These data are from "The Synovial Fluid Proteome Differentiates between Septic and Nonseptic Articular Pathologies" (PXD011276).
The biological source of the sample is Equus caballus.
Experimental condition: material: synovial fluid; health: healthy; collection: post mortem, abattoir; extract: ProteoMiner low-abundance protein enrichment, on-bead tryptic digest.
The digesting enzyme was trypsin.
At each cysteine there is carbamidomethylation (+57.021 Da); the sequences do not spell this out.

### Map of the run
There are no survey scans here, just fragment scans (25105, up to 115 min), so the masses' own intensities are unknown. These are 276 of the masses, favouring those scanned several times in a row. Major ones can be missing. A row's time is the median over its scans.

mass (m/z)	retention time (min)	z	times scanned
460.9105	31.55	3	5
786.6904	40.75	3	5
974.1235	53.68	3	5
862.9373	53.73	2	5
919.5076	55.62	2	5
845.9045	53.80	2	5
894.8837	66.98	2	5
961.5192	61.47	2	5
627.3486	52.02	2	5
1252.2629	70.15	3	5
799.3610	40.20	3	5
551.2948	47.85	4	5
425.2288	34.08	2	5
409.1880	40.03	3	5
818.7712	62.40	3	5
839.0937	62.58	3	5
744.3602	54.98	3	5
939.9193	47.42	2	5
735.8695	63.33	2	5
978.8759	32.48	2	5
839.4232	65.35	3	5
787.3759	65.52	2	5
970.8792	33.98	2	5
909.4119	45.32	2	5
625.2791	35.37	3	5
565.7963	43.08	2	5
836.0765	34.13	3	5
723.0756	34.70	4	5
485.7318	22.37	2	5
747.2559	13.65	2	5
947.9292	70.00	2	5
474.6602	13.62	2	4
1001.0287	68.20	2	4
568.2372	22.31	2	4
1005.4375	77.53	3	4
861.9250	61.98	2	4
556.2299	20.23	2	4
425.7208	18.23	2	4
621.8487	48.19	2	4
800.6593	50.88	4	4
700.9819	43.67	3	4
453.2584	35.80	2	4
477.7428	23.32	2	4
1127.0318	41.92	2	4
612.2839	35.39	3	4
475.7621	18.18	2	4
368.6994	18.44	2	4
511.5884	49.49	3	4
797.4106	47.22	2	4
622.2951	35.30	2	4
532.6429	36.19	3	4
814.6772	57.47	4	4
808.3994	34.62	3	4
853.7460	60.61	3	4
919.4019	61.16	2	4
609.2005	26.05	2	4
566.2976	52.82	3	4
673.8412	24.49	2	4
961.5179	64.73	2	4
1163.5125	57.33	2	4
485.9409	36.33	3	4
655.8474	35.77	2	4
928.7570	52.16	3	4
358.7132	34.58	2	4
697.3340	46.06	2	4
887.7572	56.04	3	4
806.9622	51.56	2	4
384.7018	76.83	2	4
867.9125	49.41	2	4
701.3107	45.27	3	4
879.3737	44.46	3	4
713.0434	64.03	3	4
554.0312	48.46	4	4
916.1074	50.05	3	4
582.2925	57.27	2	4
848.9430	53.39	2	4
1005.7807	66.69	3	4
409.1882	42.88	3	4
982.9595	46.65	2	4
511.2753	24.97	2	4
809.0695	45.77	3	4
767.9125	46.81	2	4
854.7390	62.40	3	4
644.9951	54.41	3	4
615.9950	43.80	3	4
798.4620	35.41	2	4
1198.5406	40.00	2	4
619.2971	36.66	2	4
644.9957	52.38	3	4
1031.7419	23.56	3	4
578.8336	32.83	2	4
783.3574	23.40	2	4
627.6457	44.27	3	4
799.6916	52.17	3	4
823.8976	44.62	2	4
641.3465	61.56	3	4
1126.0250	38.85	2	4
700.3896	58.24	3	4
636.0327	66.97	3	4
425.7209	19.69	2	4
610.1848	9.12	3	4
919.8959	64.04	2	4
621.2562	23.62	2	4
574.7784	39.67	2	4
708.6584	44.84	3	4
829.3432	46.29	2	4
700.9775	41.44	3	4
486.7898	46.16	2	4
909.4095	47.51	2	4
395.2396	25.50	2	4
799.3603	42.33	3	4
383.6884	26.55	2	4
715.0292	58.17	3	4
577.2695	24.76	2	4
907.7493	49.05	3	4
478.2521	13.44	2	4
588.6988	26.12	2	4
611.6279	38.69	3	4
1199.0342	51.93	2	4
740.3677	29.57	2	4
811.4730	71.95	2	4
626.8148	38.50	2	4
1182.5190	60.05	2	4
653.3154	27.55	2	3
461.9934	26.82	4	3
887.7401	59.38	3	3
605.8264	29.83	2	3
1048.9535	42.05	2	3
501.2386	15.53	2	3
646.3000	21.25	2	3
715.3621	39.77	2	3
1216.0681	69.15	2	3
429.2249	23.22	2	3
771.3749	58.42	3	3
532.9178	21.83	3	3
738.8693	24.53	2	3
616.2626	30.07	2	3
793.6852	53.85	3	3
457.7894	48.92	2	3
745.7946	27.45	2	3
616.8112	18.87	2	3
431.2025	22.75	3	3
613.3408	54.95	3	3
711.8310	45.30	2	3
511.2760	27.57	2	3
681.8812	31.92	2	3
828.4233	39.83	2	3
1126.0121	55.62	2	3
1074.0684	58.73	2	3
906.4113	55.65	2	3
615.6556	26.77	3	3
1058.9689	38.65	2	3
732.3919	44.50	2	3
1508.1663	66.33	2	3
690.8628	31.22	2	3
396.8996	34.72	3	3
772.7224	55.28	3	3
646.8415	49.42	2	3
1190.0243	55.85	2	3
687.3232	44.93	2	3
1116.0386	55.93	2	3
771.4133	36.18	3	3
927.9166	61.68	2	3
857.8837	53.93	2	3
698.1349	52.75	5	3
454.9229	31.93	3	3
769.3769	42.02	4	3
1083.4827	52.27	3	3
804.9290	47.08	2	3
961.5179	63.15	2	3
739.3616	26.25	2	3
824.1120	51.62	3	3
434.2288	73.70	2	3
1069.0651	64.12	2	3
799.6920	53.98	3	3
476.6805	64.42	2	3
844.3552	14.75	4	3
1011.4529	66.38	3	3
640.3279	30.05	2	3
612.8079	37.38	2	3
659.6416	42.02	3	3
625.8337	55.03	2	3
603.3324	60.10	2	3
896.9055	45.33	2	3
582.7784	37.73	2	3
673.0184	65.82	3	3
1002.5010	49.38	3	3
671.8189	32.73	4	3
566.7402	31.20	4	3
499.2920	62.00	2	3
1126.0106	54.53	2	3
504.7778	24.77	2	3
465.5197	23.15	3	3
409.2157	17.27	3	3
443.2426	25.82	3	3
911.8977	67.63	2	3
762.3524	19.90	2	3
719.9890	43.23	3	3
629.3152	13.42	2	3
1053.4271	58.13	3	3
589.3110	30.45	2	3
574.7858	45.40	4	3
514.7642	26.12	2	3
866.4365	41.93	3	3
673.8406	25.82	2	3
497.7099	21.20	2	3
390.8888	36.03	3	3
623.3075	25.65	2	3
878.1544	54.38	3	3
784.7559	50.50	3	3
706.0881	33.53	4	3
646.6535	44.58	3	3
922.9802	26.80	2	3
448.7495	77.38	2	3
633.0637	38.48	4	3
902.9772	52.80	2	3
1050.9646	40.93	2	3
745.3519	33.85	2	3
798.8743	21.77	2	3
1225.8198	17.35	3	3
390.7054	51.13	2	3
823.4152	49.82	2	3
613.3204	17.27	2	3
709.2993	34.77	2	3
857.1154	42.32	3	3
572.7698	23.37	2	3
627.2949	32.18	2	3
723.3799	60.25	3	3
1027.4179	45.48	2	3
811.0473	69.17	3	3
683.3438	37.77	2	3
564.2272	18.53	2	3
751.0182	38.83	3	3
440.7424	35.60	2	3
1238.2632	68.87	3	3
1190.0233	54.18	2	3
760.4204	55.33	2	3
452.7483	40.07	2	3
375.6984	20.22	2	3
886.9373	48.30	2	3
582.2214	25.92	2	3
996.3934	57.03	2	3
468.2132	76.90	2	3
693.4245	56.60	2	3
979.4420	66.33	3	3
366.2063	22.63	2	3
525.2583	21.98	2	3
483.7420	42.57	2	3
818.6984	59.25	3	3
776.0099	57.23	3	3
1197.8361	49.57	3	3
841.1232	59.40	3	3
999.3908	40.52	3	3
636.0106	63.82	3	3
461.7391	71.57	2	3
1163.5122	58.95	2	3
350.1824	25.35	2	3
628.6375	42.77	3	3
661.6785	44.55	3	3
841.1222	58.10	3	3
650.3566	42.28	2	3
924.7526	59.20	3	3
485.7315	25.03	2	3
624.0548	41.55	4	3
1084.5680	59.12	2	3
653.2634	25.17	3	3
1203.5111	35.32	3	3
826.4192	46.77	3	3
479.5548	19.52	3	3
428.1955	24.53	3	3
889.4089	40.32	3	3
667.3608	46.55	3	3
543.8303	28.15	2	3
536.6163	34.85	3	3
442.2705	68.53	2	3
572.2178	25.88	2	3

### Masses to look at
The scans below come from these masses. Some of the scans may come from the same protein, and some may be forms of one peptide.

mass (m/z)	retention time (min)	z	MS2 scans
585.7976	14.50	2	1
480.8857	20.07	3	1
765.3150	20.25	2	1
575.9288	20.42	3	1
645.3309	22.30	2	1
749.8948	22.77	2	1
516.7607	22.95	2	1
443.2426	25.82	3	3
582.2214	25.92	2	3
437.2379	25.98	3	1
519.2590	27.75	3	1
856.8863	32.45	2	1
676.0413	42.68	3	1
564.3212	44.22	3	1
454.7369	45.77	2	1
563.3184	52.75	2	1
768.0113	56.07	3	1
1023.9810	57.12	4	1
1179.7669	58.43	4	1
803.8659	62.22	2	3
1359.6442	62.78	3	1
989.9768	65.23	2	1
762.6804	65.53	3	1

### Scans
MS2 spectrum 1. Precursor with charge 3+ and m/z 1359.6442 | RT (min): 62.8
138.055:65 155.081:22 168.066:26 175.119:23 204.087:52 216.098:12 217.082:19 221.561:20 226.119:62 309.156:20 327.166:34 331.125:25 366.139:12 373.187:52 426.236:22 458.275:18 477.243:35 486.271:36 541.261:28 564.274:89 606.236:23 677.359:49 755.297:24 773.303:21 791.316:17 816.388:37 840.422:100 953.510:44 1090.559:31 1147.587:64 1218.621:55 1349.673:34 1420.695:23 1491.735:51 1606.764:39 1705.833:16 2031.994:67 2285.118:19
Interpreted peaks: y(8) at 840.42, y(6) at 564.27, y(20) at 2031.99, y(11) at 1147.59, QP internal at 226.12, y(12) at 1218.62, PQF internal at 373.19, y(15) at 1491.74, y(7) at 677.36, y(9) at 953.51, y(16) at 1606.76, PQFI internal at 486.27, y(5) at 477.24, y(13) at 1349.67, PTQ internal at 327.17, y(10) at 1090.56, PTQVD internal at 541.26, SQD internal at 331.13, y(1) at 175.12, b(7) at 606.24, y(14) at 1420.70, VPTQ internal at 426.24, PG internal at 155.08, b(9)-H2O at 773.30, PTQ-H2O internal at 309.16, y(23) at 2285.12, b(2) at 217.08, b(9) at 791.32, y(17) at 1705.83, SQ internal at 216.10
Best match: DTSSGGTGQPQFISQDWPGVPTQVDAAMAGHIYISGSASR
Probability: 0.90
Protein: Vitronectin (VTN, F6V881)

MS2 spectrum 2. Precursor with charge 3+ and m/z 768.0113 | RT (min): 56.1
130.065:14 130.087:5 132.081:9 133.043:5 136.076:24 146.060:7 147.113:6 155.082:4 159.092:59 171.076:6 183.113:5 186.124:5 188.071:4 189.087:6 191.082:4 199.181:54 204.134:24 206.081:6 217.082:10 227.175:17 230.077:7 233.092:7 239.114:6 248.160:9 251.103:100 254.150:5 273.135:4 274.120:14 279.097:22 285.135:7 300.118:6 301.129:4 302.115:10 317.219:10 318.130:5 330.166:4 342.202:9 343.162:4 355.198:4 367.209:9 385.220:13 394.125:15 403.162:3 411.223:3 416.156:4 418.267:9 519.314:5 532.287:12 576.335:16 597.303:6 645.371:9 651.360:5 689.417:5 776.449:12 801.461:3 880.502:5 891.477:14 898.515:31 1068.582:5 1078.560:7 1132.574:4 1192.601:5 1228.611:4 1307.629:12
Interpreted peaks: a(2) at 251.10, W immonium at 159.09, y(8) at 898.52, Y immonium at 136.08, b(2) at 279.10, b(3) at 394.13, LC internal at 274.12, y(3) at 385.22, y(4) at 532.29, SE internal at 217.08, DW internal at 302.12, y(2) at 248.16, y(3)-H2O at 367.21, y(5) at 645.37, FH internal at 285.14, TSE-H2O internal at 300.12, y(1) at 147.11, TS internal at 189.09, TS-H2O internal at 171.08, HT internal at 239.11, y(10)-CH4SO at 1068.58, y(1)-NH3 at 130.09, y(8)-H2O at 880.50, PGVIFH internal at 651.36, PGV internal at 254.15, C(cam) immonium at 133.04, TSE internal at 318.13, y(10) at 1132.57, SEL internal at 330.17, y(11)-CH4SO at 1228.61, PG internal at 155.08, DWT internal at 403.16, y(7) at 801.46
Best match: DYDWTSELCSM(ox)PGVIFHTK
Probability: 0.99
Protein: C-C motif chemokine (F6RLX6)
Probable second peptide in the scan: LLDNWDSLGTTLGK/2 at m/z 766.90, with y(2) at 204.13, b(2) at 227.18, y(3) at 317.22, b(3) at 342.20, y(4) at 418.27, y(5) at 519.31, y(6) at 576.34, y(7) at 689.42, y(8) at 776.45, y(9) at 891.48

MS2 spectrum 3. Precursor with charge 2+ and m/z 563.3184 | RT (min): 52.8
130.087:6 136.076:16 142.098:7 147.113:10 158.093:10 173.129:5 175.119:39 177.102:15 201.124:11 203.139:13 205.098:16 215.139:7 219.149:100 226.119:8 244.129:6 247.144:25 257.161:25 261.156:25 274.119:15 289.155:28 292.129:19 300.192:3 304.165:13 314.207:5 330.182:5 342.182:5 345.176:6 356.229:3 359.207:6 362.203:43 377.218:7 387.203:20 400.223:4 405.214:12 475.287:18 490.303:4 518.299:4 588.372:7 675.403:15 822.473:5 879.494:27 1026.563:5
Interpreted peaks: a(2) at 219.15, y(3) at 362.20, y(8) at 879.49, b(2) at 247.14, y(2) at 261.16, GFS internal at 292.13, y(4) at 475.29, FG internal at 205.10, GFS-H2O internal at 274.12, y(6) at 675.40, FG-CO internal at 177.10, b(3) at 304.17, GFSL internal at 405.21, SL internal at 201.12, y(1) at 147.11, IT internal at 215.14, y(5) at 588.37, y(1)-NH3 at 130.09, y(2)-NH3 at 244.13, y(3)-NH3 at 345.18, SL-CO internal at 173.13, y(7) at 822.47, SLI internal at 314.21, y(9) at 1026.56
Best match: VFGFSLITNK
Probability: 0.99
Protein: Purine nucleoside phosphorylase (LOC100072592, A0A9L0SGN6)

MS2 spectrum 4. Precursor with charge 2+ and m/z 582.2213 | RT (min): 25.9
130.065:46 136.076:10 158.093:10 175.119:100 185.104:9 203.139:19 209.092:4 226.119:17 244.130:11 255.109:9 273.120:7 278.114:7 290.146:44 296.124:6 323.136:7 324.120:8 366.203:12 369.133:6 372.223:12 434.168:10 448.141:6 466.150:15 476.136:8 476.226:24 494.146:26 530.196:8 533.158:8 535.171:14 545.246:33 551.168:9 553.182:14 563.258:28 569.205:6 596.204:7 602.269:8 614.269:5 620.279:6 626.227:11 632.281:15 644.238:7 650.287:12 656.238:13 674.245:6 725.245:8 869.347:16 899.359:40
Interpreted peaks: nothing assigned
Best match: no confident match

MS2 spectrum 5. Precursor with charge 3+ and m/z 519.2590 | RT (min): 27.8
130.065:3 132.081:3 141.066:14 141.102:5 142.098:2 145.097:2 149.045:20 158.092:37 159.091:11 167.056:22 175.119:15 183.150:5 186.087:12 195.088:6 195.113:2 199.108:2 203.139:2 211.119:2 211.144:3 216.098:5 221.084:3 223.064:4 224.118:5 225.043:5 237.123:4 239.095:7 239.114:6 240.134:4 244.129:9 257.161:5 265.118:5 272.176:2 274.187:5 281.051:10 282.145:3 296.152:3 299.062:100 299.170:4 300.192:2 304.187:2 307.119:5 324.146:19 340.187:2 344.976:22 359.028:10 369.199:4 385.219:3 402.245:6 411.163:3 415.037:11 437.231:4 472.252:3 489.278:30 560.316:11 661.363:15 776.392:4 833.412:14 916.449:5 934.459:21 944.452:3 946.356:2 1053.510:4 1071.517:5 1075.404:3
Interpreted peaks: a(2) at 158.09, y(4) at 489.28, y(9) at 934.46, y(1) at 175.12, y(6) at 661.36, y(8) at 833.41, b(2) at 186.09, y(5) at 560.32, W immonium at 159.09, y(3) at 402.25, y(9)-H2O at 916.45, y(2) at 274.19, y(10) at 1071.52, y(2)-NH3 at 257.16, LWH internal at 437.23, y(10)-H2O at 1053.51, b(3) at 299.17, y(7) at 776.39, HTGD internal at 411.16, y(4)-NH3 at 472.25, y(3)-NH3 at 385.22, b(3)-NH3 at 282.15
Best match: NALWHTGDTASQVR
Probability: 0.99
Protein: Cartilage oligomeric matrix protein (COMP, F6U3D3)

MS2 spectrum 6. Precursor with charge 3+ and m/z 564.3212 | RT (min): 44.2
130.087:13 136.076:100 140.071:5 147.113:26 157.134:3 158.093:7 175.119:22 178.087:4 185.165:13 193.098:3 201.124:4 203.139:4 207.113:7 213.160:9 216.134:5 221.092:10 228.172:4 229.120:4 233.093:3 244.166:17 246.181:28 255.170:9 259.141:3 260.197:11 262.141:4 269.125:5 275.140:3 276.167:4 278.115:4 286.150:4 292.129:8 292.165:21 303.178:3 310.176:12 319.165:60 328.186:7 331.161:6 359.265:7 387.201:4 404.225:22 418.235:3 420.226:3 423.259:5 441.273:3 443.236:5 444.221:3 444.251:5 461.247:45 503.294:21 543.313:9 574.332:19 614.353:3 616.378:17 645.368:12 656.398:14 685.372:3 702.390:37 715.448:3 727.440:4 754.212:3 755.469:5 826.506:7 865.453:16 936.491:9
Interpreted peaks: Y immonium at 136.08, y(4) at 461.25, y(7) at 702.39, y(3) at 404.23, y(1) at 175.12, y(5) at 574.33, y(8) at 865.45, b(6) at 656.40, IV-CO internal at 185.17, y(6) at 645.37, YG internal at 221.09, IV internal at 213.16, y(9) at 936.49, b(5) at 543.31, AYG internal at 292.13, y(1)-NH3 at 158.09, DIV internal at 328.19, b(8) at 826.51, b(3) at 331.16, b(7) at 755.47, y(4)-H2O at 443.24, b(2) at 216.13, y(2)-NH3 at 286.15, DI-CO internal at 201.12, DI internal at 229.12, y(3)-NH3 at 387.20, y(4)-NH3 at 444.22, YG-CO internal at 193.10, DIVL internal at 441.27, y(2) at 303.18
Best match: SKDIVLVAYGALGTQR
Probability: 0.99
Protein: Aldo-keto reductase family 1 member C23-like protein (PGFS, Q6W8P9)

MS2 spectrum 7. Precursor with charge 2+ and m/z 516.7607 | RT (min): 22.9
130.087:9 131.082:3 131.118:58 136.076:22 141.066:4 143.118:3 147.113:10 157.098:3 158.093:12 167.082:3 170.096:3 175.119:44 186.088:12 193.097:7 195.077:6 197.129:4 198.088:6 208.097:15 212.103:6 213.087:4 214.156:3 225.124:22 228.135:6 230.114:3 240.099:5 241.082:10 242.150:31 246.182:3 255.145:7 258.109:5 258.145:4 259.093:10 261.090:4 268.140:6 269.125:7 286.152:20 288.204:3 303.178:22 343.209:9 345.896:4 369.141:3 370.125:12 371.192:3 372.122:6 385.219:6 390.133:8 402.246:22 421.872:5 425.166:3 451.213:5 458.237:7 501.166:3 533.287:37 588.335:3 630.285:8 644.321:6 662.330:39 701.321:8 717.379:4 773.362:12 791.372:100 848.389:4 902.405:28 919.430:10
Interpreted peaks: y(6) at 791.37, y(1) at 175.12, y(5) at 662.33, y(4) at 533.29, b(2) at 242.15, y(7)-NH3 at 902.41, b(2)-NH3 at 225.12, y(2) at 303.18, y(3) at 402.25, y(2)-NH3 at 286.15, y(1)-NH3 at 158.09, y(6)-H2O at 773.36, EE-H2O internal at 241.08, y(7) at 919.43, EE internal at 259.09, EEM internal at 390.13, EEM-H2O internal at 372.12, VQ internal at 228.14, y(3)-NH3 at 385.22, y(5)-H2O at 644.32, QE internal at 258.11, QE-H2O internal at 240.10, y(7)-H2O++ at 451.21, EM internal at 261.09, a(2) at 214.16, b(3) at 371.19, QE-CO internal at 230.11
Best match: LQEEMVQR
Probability: 0.99
Protein: Vimentin (VIM, F7B5C4)

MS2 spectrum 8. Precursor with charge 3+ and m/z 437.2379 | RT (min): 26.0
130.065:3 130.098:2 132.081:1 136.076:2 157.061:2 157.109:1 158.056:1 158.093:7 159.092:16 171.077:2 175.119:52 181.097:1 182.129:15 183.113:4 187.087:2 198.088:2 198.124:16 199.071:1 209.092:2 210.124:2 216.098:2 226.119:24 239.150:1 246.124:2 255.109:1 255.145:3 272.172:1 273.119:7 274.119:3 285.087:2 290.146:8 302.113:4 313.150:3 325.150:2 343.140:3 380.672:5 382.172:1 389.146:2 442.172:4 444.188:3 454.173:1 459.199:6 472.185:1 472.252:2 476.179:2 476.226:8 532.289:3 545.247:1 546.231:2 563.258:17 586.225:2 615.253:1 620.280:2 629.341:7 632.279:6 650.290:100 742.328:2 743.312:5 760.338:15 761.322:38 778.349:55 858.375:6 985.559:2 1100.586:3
Interpreted peaks: y(1) at 175.12, y(5) at 629.34, y(1)-NH3 at 158.09, y(2)-NH3 at 255.15, y(4) at 532.29, b(2)-H2O at 210.12, Y immonium at 136.08, b(3) at 325.15, y(8) at 985.56, y(1)-H2O at 157.11, y(2) at 272.17
Best match: QVD(-h2o)TVRPPYPR
Probability: 0.70
Protein: Vitronectin (VTN, F6V881), if the peptide is right

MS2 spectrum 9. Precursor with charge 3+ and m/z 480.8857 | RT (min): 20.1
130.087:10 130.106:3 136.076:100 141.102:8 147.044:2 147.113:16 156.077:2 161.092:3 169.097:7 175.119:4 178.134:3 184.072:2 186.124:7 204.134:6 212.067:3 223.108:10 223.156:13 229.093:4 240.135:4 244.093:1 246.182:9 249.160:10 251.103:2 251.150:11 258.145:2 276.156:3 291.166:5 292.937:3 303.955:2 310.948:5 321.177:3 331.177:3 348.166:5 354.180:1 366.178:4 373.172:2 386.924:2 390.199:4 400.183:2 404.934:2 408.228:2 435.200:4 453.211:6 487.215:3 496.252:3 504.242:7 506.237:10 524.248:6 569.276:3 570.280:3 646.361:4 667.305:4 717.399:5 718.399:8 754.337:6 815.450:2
Interpreted peaks: Y immonium at 136.08, y(1) at 147.11, a(2) at 223.16, b(2) at 251.15, YS-CO internal at 223.11, b(5)-H2O at 506.24, y(1)-NH3 at 130.09, y(4) at 504.24, y(6) at 754.34, b(5) at 524.25, b(4) at 453.21, b(3)-H2O at 348.17, NN internal at 229.09, y(3) at 390.20, b(4)-H2O at 435.20, b(3) at 366.18, y(5) at 667.31, y(4)-NH3 at 487.22, a(5) at 496.25, y(2) at 276.16, y(2)-H2O at 258.15, y(3)-NH3 at 373.17, YS internal at 251.10, NE internal at 244.09
Best match: HIDSAYSYNNEK
Probability: 0.99
Protein: Aldo-keto reductase family 1 member C23-like protein (PGFS, Q6W8P9)

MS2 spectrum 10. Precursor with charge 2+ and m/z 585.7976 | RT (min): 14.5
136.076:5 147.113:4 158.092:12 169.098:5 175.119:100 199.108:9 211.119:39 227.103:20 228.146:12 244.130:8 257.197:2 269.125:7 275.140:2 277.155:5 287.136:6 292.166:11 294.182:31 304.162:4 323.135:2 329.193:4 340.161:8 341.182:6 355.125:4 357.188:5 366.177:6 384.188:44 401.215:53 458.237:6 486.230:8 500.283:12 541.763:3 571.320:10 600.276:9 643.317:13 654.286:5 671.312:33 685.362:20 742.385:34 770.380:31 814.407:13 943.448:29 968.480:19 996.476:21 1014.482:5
Interpreted peaks: y(1) at 175.12, y(3) at 401.22, y(3)-NH3 at 384.19, b(2)-NH3 at 211.12, a(7) at 742.39, b(6) at 671.31, b(7) at 770.38, y(8) at 943.45, b(9) at 996.48, PE internal at 227.10, y(6) at 685.36, a(9) at 968.48, y(7) at 814.41, a(6) at 643.32, y(4) at 500.28, y(1)-NH3 at 158.09, b(2) at 228.15, y(5) at 571.32, PE-CO internal at 199.11, b(5) at 600.28, b(3)-NH3 at 340.16, b(4) at 486.23, a(4) at 458.24, y(2)-NH3 at 287.14, b(3) at 357.19, y(5)-H2O++ at 277.16, b(6)-NH3 at 654.29, y(2) at 304.16, a(3) at 329.19, y(9)-NH3++ at 541.76
Best match: AREENAVPER
Probability: 0.99
Protein: Inter-alpha-trypsin inhibitor heavy chain H3 (ITIH3, F7AE68)

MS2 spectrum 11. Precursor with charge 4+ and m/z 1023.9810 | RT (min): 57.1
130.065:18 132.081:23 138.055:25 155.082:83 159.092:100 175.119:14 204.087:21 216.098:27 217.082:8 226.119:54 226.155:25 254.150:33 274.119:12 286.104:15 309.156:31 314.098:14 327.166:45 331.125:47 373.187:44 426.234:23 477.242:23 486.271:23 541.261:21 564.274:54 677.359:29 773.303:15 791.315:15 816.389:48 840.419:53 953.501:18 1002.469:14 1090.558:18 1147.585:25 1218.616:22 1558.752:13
Compared with scan 1, this peptide measures about 15.98 Da heavier. Shared peaks include that scan's y(5), y(6), y(7), y(8), y(9), y(10), y(11) and y(12).
Interpreted peaks: W immonium at 159.09, y(6) at 564.27, y(8) at 840.42, SQD internal at 331.13, PTQ internal at 327.17, PQF internal at 373.19, PGV internal at 254.15, PTQ-H2O internal at 309.16, y(7) at 677.36, GGT internal at 216.10, y(11) at 1147.59, y(5) at 477.24, PQFI internal at 486.27, VPTQ internal at 426.23, y(12) at 1218.62, PTQVD internal at 541.26, y(9) at 953.50, y(10) at 1090.56, b(3)-H2O at 286.10, b(9) at 791.32, b(9)-H2O at 773.30, y(1) at 175.12, y(16)-CH4SO at 1558.75, b(2) at 217.08
Best match: DTSSGGTGQPQFISQDWPGVPTQVDAAM(ox)AGHIYISGSASR
Probability: 0.85
Protein: Vitronectin (VTN, F6V881)

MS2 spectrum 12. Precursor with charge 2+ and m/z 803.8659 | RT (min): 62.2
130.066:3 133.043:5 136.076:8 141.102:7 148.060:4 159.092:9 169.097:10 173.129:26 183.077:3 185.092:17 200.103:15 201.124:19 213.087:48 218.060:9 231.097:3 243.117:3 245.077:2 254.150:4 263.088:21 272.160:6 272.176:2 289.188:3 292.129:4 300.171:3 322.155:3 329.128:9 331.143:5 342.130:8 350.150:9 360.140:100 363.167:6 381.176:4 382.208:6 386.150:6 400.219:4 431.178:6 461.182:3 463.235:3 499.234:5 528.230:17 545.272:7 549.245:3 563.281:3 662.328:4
Interpreted peaks: y(3) at 360.14, PD internal at 213.09, a(2) at 173.13, y(2) at 263.09, b(2) at 201.12, PD-CO internal at 185.09, y(5) at 528.23, AQ internal at 200.10, PA internal at 169.10, GC internal at 218.06, CPA internal at 329.13, YW internal at 350.15, W immonium at 159.09, y(3)-H2O at 342.13, Y immonium at 136.08, PA-CO internal at 141.10, b(5)-H2O at 545.27, b(3) at 272.16, AQY internal at 363.17, b(4)-H2O at 382.21, y(4) at 431.18, GCPA internal at 386.15, LGC internal at 331.14, C(cam) immonium at 133.04, b(3)-H2O at 254.15, y(1) at 148.06, PAPD internal at 381.18, b(4) at 400.22, QY internal at 292.13, YW-CO internal at 322.16, AQYW internal at 549.25, WL internal at 300.17, YWL internal at 463.24, b(5) at 563.28, WL-CO internal at 272.18, y(2)-H2O at 245.08
Best match: SIAQYWLGCPAPDE
Probability: 0.99
Protein: Vitronectin (VTN, F6V881)

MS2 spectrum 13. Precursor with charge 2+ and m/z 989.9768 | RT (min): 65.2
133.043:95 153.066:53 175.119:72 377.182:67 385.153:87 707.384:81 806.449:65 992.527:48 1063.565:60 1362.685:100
Interpreted peaks: y(11) at 1362.69, C(cam) immonium at 133.04, b(3)-NH3 at 385.15, y(5) at 707.38, y(1) at 175.12, y(6) at 806.45, y(8) at 1063.57, y(7) at 992.53
Best match: QICTNPSDAWVQQYIR
Probability: 0.90
Protein: C-C motif chemokine (F6RLX6)

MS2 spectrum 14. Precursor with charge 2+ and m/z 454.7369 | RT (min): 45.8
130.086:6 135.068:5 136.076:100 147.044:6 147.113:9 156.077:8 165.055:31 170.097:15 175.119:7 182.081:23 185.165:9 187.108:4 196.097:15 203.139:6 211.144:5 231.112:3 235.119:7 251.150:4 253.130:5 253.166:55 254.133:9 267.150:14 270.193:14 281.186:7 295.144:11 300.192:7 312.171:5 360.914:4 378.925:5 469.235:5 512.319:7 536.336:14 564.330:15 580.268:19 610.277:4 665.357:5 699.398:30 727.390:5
Interpreted peaks: nothing assigned
Best match: unidentified

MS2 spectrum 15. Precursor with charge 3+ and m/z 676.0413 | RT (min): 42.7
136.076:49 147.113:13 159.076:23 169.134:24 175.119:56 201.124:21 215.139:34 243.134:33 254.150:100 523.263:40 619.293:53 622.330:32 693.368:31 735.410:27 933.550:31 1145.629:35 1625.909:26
Interpreted peaks: b(3)-H2O at 254.15, y(1) at 175.12, Y immonium at 136.08, y(5) at 523.26, y(11) at 1145.63, TL internal at 215.14, LE internal at 243.13, y(6) at 622.33, PVQRPD internal at 693.37, y(9) at 933.55, y(7) at 735.41, y(15) at 1625.91, b(2) at 159.08
Best match: GTLEPVQRPDVVLVGAGYR
Probability: 0.90
Protein: Basement membrane-specific heparan sulfate proteoglycan core protein (HSPG2, F7DMY7)

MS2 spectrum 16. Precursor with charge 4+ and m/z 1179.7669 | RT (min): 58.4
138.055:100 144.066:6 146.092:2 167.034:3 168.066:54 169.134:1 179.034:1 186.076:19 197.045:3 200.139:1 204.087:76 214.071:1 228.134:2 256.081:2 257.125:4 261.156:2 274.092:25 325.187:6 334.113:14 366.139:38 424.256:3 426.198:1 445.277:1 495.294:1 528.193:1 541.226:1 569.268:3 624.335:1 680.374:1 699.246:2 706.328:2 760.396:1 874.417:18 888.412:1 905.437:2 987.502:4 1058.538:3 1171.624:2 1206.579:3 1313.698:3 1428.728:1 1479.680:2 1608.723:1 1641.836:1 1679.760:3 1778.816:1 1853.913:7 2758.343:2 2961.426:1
Interpreted peaks: oxonium HexNAc fragment at 138.06, oxonium HexNAc at 204.09, oxonium HexNAc-2H2O at 168.07, oxonium HexHexNAc at 366.14, oxonium HexNAc-H2O at 186.08, y(8) at 874.42, y(18) at 1853.91, oxonium HexNAc fragment at 144.07, y(9) at 987.50, y(13) at 1313.70, y(10) at 1058.54, y(5) at 569.27, b(9) at 905.44, b(2) at 228.13, Y0 at 2758.34, y(6) at 706.33, y(11) at 1171.62, y(16) at 1641.84, PDNVD internal at 541.23, y(14) at 1428.73, b(9)-NH3 at 888.41, a(2) at 200.14, oxonium Hex2HexNAc at 528.19, Y1 at 2961.43, b(4)-H2O at 426.20
Best match: NISEGFSGIPDNVDAALALPAHSYSGR with an N-glycan of about 1956 Da, composition not settled, taking the precursor as the M+2 isotope peak
Probability: 0.90
Protein: Vitronectin (VTN, F6V881)

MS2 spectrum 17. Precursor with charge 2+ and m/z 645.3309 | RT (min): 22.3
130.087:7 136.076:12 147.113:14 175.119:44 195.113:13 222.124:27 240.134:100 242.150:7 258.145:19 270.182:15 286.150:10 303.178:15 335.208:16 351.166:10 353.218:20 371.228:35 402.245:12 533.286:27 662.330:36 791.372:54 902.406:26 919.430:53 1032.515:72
Against scan 7, this peptide measures about 257.14 Da heavier. Recurring here: scan 7's y(1), y(2), y(3), y(4), y(5), y(6) and y(7).
Interpreted peaks: b(2)-H2O at 240.13, y(8) at 1032.52, y(6) at 791.37, y(7) at 919.43, y(1) at 175.12, y(5) at 662.33, b(3) at 371.23, y(4) at 533.29, y(7)-NH3 at 902.41, b(3)-H2O at 353.22, b(2) at 258.15, y(2) at 303.18, y(3) at 402.25, y(2)-NH3 at 286.15, LQ internal at 242.15
Best match: EKLQEEMVQR
Probability: 0.99
Protein: Vimentin (VIM, F7B5C4)

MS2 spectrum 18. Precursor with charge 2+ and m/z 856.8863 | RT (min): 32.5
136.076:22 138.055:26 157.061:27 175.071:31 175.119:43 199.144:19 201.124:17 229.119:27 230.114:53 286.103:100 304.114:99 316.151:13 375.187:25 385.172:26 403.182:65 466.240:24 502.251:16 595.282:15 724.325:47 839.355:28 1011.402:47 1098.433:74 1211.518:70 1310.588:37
Interpreted peaks: b(3)-H2O at 286.10, b(3) at 304.11, y(9) at 1098.43, y(10) at 1211.52, b(4) at 403.18, y(5) at 724.33, y(8) at 1011.40, y(1) at 175.12, y(11) at 1310.59, b(2) at 175.07, y(6) at 839.36, b(2)-H2O at 157.06, EV internal at 229.12, b(4)-H2O at 385.17, a(4) at 375.19, y(3) at 466.24, Y immonium at 136.08, VV internal at 199.14, LS internal at 201.12, b(5) at 502.25, y(4) at 595.28, SEV internal at 316.15
Best match: SSEVVLSGDDEEYQR
Probability: 0.99
Protein: AHNAK nucleoprotein (AHNAK, A0A3Q2HJF2)

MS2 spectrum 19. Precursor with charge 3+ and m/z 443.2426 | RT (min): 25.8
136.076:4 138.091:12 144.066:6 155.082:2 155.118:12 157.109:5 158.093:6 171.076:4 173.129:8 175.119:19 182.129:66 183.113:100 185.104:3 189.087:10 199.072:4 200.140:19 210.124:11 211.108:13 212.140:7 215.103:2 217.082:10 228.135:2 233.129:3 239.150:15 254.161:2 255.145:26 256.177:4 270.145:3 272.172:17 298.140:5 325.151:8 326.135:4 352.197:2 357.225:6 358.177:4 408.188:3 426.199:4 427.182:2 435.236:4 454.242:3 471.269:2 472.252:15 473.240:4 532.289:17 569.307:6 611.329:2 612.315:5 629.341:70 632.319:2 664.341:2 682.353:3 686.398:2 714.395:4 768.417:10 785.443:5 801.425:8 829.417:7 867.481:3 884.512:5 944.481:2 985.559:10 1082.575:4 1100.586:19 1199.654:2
Interpreted peaks: y(5) at 629.34, y(2)-NH3 at 255.15, y(9) at 1100.59, a(2) at 200.14, y(1) at 175.12, y(2) at 272.17, y(4) at 532.29, DTVR internal at 472.25, b(2)-NH3 at 211.11, b(2)-H2O at 210.12, DT-CO internal at 189.09, DT internal at 217.08, y(8) at 985.56, y(6)-NH3 at 768.42, b(3)-H2O at 325.15, TVR internal at 357.23, y(1)-NH3 at 158.09, y(5)-NH3 at 612.32, y(7) at 884.51, y(1)-H2O at 157.11, y(6) at 785.44, b(4)-H2O at 426.20, DT-H2O internal at 199.07, Y immonium at 136.08, b(3)-NH3 at 326.14, VR internal at 256.18, PPY internal at 358.18, y(3) at 435.24, y(9)-H2O at 1082.58, y(7)-NH3 at 867.48, b(6)-NH3 at 682.35, y(10) at 1199.65, b(4)-NH3 at 427.18, y(2)-H2O at 254.16, VD internal at 215.10, b(2) at 228.14
Best match: QVDTVRPPYPR
Probability: 0.99
Protein: Vitronectin (VTN, F6V881)

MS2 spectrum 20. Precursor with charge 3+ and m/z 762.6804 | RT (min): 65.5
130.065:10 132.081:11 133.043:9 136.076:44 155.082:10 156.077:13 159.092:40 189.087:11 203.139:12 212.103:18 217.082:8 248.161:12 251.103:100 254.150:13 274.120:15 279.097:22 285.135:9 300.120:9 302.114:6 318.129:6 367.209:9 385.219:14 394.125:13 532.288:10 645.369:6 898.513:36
Against scan 2, this peptide measures about 15.99 Da lighter. The peaks in common include scan 2's b(2), b(3), y(2), y(3), y(4), y(5) and y(8).
Interpreted peaks: a(2) at 251.10, Y immonium at 136.08, W immonium at 159.09, y(8) at 898.51, b(2) at 279.10, LC internal at 274.12, y(3) at 385.22, PGV internal at 254.15, b(3) at 394.13, y(2) at 248.16, TS internal at 189.09, y(4) at 532.29, PG internal at 155.08, FH internal at 285.14, TSE-H2O internal at 300.12, y(3)-H2O at 367.21, C(cam) immonium at 133.04, SE internal at 217.08, DW internal at 302.11, y(5) at 645.37, TSE internal at 318.13
Best match: DYDWTSELCSMPGVIFHTK
Probability: 0.90
Protein: C-C motif chemokine (F6RLX6)

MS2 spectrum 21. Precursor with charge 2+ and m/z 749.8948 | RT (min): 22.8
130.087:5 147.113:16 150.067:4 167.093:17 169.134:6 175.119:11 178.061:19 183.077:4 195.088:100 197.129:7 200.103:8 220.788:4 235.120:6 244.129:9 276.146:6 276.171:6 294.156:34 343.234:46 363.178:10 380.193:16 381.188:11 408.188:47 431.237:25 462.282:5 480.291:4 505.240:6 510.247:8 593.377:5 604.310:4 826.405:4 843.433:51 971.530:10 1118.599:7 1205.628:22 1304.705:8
Interpreted peaks: b(2) at 195.09, y(7) at 843.43, b(3) at 294.16, y(3) at 431.24, y(10) at 1205.63, a(2) at 167.09, y(1) at 175.12, b(4) at 381.19, y(8) at 971.53, b(4)-H2O at 363.18, y(11) at 1304.71, b(5)-H2O at 510.25, y(9) at 1118.60, b(3)-H2O at 276.15, FK internal at 276.17, y(7)-NH3 at 826.41
Best match: GHVSFKPSLDQQR
Probability: 0.99
Protein: Inter-alpha-trypsin inhibitor heavy chain H3 (ITIH3, F7AE68)

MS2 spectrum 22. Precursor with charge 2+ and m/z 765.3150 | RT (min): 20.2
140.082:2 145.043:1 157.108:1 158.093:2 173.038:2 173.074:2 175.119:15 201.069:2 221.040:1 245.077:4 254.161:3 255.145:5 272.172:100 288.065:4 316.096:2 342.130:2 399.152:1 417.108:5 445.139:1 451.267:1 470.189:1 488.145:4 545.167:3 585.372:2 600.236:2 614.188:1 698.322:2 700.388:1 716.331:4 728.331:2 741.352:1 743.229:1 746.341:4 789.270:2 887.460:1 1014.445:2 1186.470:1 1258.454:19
Interpreted peaks: y(2) at 272.17, b(10) at 1258.45, y(1) at 175.12, y(2)-NH3 at 255.15, y(2)-H2O at 254.16, y(1)-NH3 at 158.09, b(2)-H2O at 201.07, y(1)-H2O at 157.11
Best match: MSHGTYYECEPR
Probability: 0.60
Protein: CCAAT/enhancer-binding protein (CEBPE, F6RU48), if the peptide is right

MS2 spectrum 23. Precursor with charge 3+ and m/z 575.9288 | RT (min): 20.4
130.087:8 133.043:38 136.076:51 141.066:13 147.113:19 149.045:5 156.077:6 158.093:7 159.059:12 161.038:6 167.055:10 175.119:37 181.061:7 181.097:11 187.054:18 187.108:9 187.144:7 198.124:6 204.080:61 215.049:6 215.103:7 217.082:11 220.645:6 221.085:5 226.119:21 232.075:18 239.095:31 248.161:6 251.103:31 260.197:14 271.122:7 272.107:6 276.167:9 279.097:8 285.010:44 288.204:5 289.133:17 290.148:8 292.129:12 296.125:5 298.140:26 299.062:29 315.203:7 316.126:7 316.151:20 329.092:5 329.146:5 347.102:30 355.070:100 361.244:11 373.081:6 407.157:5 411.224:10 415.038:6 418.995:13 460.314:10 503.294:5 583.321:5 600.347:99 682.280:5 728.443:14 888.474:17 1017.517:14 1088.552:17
Interpreted peaks: y(5) at 600.35, a(2) at 204.08, Y immonium at 136.08, a(1) at 133.04, y(1) at 175.12, b(3) at 347.10, b(2) at 232.08, y(7) at 888.47, y(9) at 1088.55, y(6) at 728.44, y(8) at 1017.52, y(2) at 276.17, y(1)-NH3 at 158.09, DYQ internal at 407.16, y(4) at 503.29, y(5)-NH3 at 583.32, b(3)-H2O at 329.09, QAE internal at 329.15
Best match: CADYQAECKPQVTR
Probability: 0.99
Protein: Vitronectin (VTN, F6V881)

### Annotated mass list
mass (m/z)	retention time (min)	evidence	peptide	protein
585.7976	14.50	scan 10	AREENAVPER	ITIH3
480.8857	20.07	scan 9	HIDSAYSYNNEK	PGFS
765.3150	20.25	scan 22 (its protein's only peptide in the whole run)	MSHGTYYECEPR (uncertain)	CEBPE, if the peptide is right (rests on one peptide)
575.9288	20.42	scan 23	CADYQAECKPQVTR	VTN
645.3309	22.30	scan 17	EKLQEEMVQR	VIM
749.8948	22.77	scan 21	GHVSFKPSLDQQR	ITIH3
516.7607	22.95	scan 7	LQEEMVQR	VIM
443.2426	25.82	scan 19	QVDTVRPPYPR	VTN
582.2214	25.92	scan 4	not assigned	-
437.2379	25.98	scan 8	QVD(-h2o)TVRPPYPR (uncertain)	VTN, if the peptide is right
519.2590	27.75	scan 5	NALWHTGDTASQVR	COMP
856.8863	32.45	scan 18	SSEVVLSGDDEEYQR	AHNAK
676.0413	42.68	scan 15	GTLEPVQRPDVVLVGAGYR	HSPG2
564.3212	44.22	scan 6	SKDIVLVAYGALGTQR	PGFS
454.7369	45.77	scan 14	not assigned	-
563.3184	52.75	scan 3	VFGFSLITNK	Purine nucleoside phosphorylase (A0A9L0SGN6)
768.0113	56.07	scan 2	DYDWTSELCSM(ox)PGVIFHTK	C-C motif chemokine (F6RLX6)
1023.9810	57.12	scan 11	DTSSGGTGQPQFISQDWPGVPTQVDAAM(ox)AGHIYISGSASR	VTN
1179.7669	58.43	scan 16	NISEGFSGIPDNVDAALALPAHSYSGR with an N-glycan of about 1956 Da, composition not settled, taking the precursor as the M+2 isotope peak	VTN
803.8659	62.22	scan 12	SIAQYWLGCPAPDE	VTN
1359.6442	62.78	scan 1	DTSSGGTGQPQFISQDWPGVPTQVDAAMAGHIYISGSASR	VTN
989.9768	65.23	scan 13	QICTNPSDAWVQQYIR	C-C motif chemokine (F6RLX6)
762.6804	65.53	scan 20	DYDWTSELCSMPGVIFHTK	C-C motif chemokine (F6RLX6)

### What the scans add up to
- Scans 1, 11, 12, 16, 19 and 23: 5 peptides of Vitronectin (VTN, F6V881). These scans cover residues 51-64, 246-272, 327-366 and 460-484 of its 485 residues. Scan 8 may belong here too.
- Scans 2, 13 and 20: 2 peptides of C-C motif chemokine (F6RLX6). These scans cover residues 119-137 and 141-156 of its 163 residues.
- Scans 6 and 9: 2 peptides of Aldo-keto reductase family 1 member C23-like protein (PGFS, Q6W8P9). These scans cover residues 48-59 and 208-223 of its 323 residues.
- Scans 7 and 17: 2 peptides of Vimentin (VIM, F7B5C4). These scans cover residues 187-196 of its 471 residues.
- Scans 10 and 21: 2 peptides of Inter-alpha-trypsin inhibitor heavy chain H3 (ITIH3, F7AE68). These scans cover residues 215-227 and 369-378 of its 884 residues.